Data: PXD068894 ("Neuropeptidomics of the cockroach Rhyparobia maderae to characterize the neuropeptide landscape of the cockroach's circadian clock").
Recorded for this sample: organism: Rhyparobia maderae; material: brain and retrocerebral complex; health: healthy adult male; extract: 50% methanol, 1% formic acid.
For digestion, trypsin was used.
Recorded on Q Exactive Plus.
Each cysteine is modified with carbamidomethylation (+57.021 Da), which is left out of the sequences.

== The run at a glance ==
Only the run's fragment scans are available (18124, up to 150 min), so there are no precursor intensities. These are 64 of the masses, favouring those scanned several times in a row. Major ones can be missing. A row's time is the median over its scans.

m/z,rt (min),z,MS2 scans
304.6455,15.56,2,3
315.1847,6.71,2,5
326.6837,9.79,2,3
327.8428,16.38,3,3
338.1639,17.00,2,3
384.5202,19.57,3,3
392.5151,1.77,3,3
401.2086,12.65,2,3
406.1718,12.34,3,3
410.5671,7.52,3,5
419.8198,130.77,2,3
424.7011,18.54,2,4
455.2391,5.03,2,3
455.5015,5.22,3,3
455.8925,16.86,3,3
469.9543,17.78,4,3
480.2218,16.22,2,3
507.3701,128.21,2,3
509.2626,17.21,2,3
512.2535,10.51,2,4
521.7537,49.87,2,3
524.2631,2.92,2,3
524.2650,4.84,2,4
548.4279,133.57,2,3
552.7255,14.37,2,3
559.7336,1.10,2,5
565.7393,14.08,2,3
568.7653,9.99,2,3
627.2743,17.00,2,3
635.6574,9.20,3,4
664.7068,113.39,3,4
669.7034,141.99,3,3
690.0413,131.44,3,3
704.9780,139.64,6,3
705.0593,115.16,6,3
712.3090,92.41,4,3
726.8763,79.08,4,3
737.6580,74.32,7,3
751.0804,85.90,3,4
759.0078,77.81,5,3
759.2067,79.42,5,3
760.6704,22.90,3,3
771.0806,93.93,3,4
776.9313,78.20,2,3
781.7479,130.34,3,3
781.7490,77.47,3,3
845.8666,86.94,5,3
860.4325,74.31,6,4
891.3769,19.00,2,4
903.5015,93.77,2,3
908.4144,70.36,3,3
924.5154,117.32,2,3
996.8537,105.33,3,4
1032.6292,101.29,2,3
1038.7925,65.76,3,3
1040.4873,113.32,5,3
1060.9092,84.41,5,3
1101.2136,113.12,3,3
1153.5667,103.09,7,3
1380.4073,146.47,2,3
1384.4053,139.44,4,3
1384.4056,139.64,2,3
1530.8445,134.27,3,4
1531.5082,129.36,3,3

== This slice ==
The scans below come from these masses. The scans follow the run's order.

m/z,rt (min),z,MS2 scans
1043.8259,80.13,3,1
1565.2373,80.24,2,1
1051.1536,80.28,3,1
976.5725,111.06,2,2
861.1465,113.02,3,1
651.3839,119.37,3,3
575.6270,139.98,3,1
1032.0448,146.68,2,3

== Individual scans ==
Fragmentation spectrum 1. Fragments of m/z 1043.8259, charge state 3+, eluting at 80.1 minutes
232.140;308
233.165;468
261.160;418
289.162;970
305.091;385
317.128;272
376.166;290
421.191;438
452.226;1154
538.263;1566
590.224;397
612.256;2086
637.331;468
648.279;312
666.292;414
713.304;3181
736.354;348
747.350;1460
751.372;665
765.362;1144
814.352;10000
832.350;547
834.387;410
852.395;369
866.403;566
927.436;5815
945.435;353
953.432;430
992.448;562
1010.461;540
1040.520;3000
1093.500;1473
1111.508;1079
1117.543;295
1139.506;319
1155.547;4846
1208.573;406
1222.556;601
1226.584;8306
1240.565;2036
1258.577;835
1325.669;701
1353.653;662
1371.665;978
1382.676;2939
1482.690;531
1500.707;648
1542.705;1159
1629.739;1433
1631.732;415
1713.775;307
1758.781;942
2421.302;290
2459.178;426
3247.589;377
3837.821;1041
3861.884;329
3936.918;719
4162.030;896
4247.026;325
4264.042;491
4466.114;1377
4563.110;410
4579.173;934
Fragment assignments: 232.140 (y2) | 289.162 (y3) | 452.226 (y4) | 612.256 (y5) | 713.304 (y6) | 814.352 (y7) | 927.436 (y8) | 1040.520 (y9) | 1155.547 (y10) | 1226.584 (y11) | 1382.676 (y13) | 1542.705 (y14) | 1629.739 (y15) | 1758.781 (y16) | 261.160 (b2) | 421.191 (b3) | 666.292 (b6) | 765.362 (b7) | 852.395 (b8) | 1010.461 (b10) | 1111.508 (b11) | 1258.577 (b12) | 1371.665 (b13) | 1500.707 (b14) | 1208.573 (y11-H2O) | 648.279 (b6-H2O) | 747.350 (b7-H2O) | 834.387 (b8-H2O) | 992.448 (b10-H2O) | 1093.500 (b11-H2O) | 1240.565 (b12-H2O) | 1353.653 (b13-H2O) | 1482.690 (b14-H2O) | 233.165 (a2) | 305.091 (int(CSG)) | 317.128 (int(CGV))
Call: LFCSGTVSSATFLESCGVADLITTCYGGR, probability 0.99

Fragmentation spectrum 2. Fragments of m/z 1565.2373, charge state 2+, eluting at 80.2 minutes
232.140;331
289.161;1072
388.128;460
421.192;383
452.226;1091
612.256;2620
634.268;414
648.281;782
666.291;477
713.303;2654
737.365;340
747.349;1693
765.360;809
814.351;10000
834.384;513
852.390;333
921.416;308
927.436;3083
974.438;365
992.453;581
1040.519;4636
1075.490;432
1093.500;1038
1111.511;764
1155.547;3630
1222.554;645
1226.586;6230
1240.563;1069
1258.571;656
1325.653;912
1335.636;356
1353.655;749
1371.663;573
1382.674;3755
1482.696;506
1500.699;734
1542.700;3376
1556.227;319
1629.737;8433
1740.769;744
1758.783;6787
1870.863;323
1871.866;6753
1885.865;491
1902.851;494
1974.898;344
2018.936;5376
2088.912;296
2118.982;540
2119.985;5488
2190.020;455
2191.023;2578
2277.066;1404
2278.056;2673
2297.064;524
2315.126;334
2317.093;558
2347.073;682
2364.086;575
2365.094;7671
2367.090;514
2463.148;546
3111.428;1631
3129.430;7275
The same neutral mass as scan 1, in a different charge state and at about the same time. The peaks in common include scan 1's y8, y9, y10, y11, y13, y14, y15 and y16.
Fragment assignments: 232.140 (y2) | 289.161 (y3) | 452.226 (y4) | 612.256 (y5) | 713.303 (y6) | 814.351 (y7) | 927.436 (y8) | 1040.519 (y9) | 1155.547 (y10) | 1226.586 (y11) | 1325.653 (y12) | 1382.674 (y13) | 1542.700 (y14) | 1629.737 (y15) | 1758.783 (y16) | 1871.866 (y17) | 2018.936 (y18) | 2119.985 (y19) | 2191.023 (y20) | 2278.056 (y21) | 2365.094 (y22) | 421.192 (b3) | 666.291 (b6) | 765.360 (b7) | 852.390 (b8) | 1111.511 (b11) | 1258.571 (b12) | 1371.663 (b13) | 1500.699 (b14) | 1974.898 (b19) | 1740.769 (y16-H2O) | 2347.073 (y22-H2O) | 648.281 (b6-H2O) | 747.349 (b7-H2O) | 834.384 (b8-H2O) | 921.416 (b9-H2O) | 992.453 (b10-H2O) | 1093.500 (b11-H2O) | 1240.563 (b12-H2O) | 1353.655 (b13-H2O) | 1482.696 (b14-H2O) | 737.365 (a7) | 1556.227 (precursor-H2O++) | 3129.430 (precursor)
Call: LFCSGTVSSATFLESCGVADLITTCYGGR, probability 0.99

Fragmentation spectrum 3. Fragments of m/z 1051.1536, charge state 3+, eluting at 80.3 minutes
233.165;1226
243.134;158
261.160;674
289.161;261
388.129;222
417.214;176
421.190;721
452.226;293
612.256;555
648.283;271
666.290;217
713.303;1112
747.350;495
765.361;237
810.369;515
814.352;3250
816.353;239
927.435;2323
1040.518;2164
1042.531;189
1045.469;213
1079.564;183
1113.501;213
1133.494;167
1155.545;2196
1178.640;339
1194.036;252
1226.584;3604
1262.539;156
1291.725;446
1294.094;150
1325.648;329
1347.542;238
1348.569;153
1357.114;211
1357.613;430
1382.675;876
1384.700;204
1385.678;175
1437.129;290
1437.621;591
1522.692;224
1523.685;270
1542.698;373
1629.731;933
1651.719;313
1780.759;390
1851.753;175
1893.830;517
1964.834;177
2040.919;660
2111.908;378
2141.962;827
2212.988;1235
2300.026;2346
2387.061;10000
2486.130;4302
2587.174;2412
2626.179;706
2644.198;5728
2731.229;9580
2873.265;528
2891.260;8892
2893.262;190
Against scan 2, this peptide measures about 21.98 Da heavier. Recurring here: scan 2's y8, y9, y10, y11, y12, y13, y14 and y15. Moved by the same mass: that scan's b14 to 1522.692, y16 to 1780.759, y17 to 1893.830, y18 to 2040.919, y19 to 2141.962.
Fragment assignments: 289.161 (y3) | 452.226 (y4) | 612.256 (y5) | 713.303 (y6) | 814.352 (y7) | 927.435 (y8) | 1040.518 (y9) | 1155.545 (y10) | 1226.584 (y11) | 1325.648 (y12) | 1382.675 (y13) | 1542.698 (y14) | 1629.731 (y15) | 1780.759 (y16) | 1893.830 (y17) | 2040.919 (y18) | 2141.962 (y19) | 2212.988 (y20) | 2300.026 (y21) | 2387.061 (y22) | 1194.036 (y22++) | 2486.130 (y23) | 2587.174 (y24) | 1294.094 (y24++) | 2644.198 (y25) | 2731.229 (y26) | 2891.260 (y27) | 261.160 (b2) | 421.190 (b3) | 666.290 (b6) | 765.361 (b7) | 1522.692 (b14) | 2111.908 (b20) | 2626.179 (y25-H2O) | 1357.114 (y26-H2O++) | 1357.613 (y26-NH3++) | 2873.265 (y27-H2O) | 1437.129 (y27-H2O++) | 1437.621 (y27-NH3++) | 648.283 (b6-H2O) | 747.350 (b7-H2O) | 233.165 (a2) | 1045.469 (precursor-NH3+++) | 1523.685 (b14 M+1)
Call: LFCSGTVSSATFLESCGVADLITTCYGGR with a sodium ion in place of a proton (+21.982 Da) (unlocalised), probability 0.90

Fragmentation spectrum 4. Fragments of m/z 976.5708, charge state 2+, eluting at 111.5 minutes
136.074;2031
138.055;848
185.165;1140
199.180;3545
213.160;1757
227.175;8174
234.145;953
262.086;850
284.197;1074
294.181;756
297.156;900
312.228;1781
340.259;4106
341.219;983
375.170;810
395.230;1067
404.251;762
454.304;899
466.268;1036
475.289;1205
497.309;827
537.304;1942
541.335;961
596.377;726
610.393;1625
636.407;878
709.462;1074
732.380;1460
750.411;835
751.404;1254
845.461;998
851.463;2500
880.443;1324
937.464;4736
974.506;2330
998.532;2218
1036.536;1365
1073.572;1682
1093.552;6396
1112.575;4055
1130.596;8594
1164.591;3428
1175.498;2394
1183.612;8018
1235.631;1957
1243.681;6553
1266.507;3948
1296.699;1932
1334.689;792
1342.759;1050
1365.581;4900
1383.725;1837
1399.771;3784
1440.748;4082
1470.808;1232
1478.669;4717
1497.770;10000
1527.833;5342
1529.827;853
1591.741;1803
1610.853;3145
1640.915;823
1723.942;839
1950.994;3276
Fragment assignments: 732.380 (y6) | 845.461 (y7) | 974.506 (y8) | 1073.572 (y9) | 1130.596 (y10) | 1243.681 (y11) | 1342.759 (y12) | 1399.771 (y13) | 1470.808 (y14) | 1527.833 (y15) | 1640.915 (y16) | 213.160 (b2) | 312.228 (b3) | 610.393 (b7) | 709.462 (b8) | 185.165 (a2) | 341.219 (int(VIGA))
Call: LVVIGAGVIGVELGSVWQR, probability 0.99

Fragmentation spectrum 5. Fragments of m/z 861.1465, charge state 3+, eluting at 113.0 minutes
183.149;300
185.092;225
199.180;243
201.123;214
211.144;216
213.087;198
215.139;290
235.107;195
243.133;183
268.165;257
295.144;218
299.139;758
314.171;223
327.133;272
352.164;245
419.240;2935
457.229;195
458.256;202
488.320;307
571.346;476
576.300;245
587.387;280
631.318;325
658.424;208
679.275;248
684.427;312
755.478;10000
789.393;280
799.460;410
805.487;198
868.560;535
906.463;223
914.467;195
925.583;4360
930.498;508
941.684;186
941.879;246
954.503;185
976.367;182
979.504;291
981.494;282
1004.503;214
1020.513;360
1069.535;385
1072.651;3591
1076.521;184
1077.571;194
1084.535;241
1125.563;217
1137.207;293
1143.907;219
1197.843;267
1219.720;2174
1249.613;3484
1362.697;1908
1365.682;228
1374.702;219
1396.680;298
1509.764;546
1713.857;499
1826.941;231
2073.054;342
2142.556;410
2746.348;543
Fragment assignments: 488.320 (y4) | 587.387 (y5) | 658.424 (y6) | 755.478 (y7) | 868.560 (y8) | 925.583 (y9) | 1072.651 (y10) | 1219.720 (y11) | 458.256 (b4) | 571.346 (b5) | 684.427 (b6) | 799.460 (b7) | 930.498 (b8) | 1077.571 (b9) | 1249.613 (b11) | 1362.697 (b12) | 1509.764 (b13) | 1713.857 (b15) | 1826.941 (b16) | 183.149 (int(IP-CO)) | 201.123 (int(LS)) | 211.144 (int(IP)) | 215.139 (int(EL-CO)) | 243.133 (int(EL)) | 268.165 (int(GIP)) | 295.144 (int(FF)) | 352.164 (int(FFG))
Call: KSELILDMFGDIFFGIPAVLLSR, probability 0.99

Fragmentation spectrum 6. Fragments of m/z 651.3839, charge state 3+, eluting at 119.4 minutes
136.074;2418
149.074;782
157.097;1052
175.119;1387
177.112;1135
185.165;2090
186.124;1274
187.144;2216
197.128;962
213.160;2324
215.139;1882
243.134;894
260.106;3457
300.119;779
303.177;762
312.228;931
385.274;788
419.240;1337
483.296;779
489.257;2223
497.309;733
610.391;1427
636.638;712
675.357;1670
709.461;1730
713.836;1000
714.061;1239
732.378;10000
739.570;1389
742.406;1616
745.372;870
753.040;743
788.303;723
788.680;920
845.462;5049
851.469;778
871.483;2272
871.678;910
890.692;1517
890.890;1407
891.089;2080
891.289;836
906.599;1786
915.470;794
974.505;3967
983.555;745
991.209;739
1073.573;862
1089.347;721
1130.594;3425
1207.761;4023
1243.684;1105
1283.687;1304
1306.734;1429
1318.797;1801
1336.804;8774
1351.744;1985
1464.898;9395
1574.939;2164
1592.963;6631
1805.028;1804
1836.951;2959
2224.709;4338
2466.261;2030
The same neutral mass as scan 4, in a different charge state, but 8 min later. Shared peaks include scan 4's b7, b8, y6, y7, y8, y9, y10 and y11.
Fragment assignments: 175.119 (y1) | 303.177 (y2) | 489.257 (y3) | 675.357 (y5) | 732.378 (y6) | 845.462 (y7) | 974.505 (y8) | 1073.573 (y9) | 1130.594 (y10) | 1243.684 (y11) | 213.160 (b2) | 312.228 (b3) | 610.391 (b7) | 709.461 (b8) | 185.165 (a2)
Call: LVVIGAGVIGVELGSVWQR, probability 0.99

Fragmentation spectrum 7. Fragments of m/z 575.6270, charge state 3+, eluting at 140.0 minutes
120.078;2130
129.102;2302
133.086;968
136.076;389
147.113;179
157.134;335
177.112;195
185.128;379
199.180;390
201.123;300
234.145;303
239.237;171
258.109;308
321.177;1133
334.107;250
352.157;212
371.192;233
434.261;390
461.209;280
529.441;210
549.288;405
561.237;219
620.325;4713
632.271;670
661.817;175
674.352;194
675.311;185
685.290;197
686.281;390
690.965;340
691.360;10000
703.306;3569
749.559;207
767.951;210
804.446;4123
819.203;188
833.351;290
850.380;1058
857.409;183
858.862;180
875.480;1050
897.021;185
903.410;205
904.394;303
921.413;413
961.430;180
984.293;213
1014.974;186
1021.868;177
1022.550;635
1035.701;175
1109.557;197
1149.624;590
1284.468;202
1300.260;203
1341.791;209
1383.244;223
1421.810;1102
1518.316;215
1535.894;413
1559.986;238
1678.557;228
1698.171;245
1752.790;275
Fragment assignments: 147.113 (y1) | 234.145 (y2) | 321.177 (y3) | 434.261 (y4) | 549.288 (y5) | 620.325 (y6) | 691.360 (y7) | 804.446 (y8) | 875.480 (y9) | 1022.550 (y10) | 334.107 (b3) | 561.237 (b5) | 632.271 (b6) | 703.306 (b7) | 850.380 (b8) | 921.413 (b9) | 129.102 (y1-H2O) | 686.281 (b7-NH3) | 833.351 (b8-NH3) | 857.409 (b9-CH4SO) | 903.410 (b9-H2O) | 904.394 (b9-NH3) | 675.311 (a7) | 157.134 (int(AL-CO)) | 185.128 (int(AL)) | 201.123 (int(IS)) | 258.109 (int(AAD)) | 371.192 (int(LAAD))
Call: DAM(ox)LNAAFALAADISSK, probability 0.99

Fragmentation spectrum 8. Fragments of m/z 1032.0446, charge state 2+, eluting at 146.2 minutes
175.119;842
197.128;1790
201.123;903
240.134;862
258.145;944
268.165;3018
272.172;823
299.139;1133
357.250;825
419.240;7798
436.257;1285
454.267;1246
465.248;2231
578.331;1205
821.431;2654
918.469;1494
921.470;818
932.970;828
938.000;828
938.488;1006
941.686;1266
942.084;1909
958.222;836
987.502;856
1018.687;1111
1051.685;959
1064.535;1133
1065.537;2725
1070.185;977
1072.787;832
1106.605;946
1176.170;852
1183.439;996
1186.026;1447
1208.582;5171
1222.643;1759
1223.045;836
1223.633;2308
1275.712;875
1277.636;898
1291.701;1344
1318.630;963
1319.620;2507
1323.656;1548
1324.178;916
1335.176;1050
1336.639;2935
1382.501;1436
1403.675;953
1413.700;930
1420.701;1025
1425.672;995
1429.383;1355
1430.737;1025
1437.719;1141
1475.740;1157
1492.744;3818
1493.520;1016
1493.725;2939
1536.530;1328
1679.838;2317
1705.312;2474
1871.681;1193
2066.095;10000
Fragment assignments: 465.248 (y4) | 578.331 (y5) | 821.431 (y7) | 1064.535 (y9) | 1208.582 (y11) | 1336.639 (y12) | 1492.744 (y14) | 1318.630 (y12-H2O) | 1319.620 (y12-NH3) | 197.128 (b2-H2O) | 268.165 (b3-H2O) | 454.267 (b5-H2O) | 240.134 (int(AVS-H2O)) | 258.145 (int(AVS))
Call: LTAVSVGVQGSGWGWLGFNK, probability 0.90

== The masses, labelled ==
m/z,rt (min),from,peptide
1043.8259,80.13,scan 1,LFCSGTVSSATFLESCGVADLITTCYGGR
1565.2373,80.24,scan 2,LFCSGTVSSATFLESCGVADLITTCYGGR
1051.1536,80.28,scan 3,LFCSGTVSSATFLESCGVADLITTCYGGR with a sodium ion in place of a proton (+21.982 Da) (unlocalised)
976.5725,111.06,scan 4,LVVIGAGVIGVELGSVWQR
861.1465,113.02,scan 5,KSELILDMFGDIFFGIPAVLLSR
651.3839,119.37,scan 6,LVVIGAGVIGVELGSVWQR
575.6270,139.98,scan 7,DAM(ox)LNAAFALAADISSK
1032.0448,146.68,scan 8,LTAVSVGVQGSGWGWLGFNK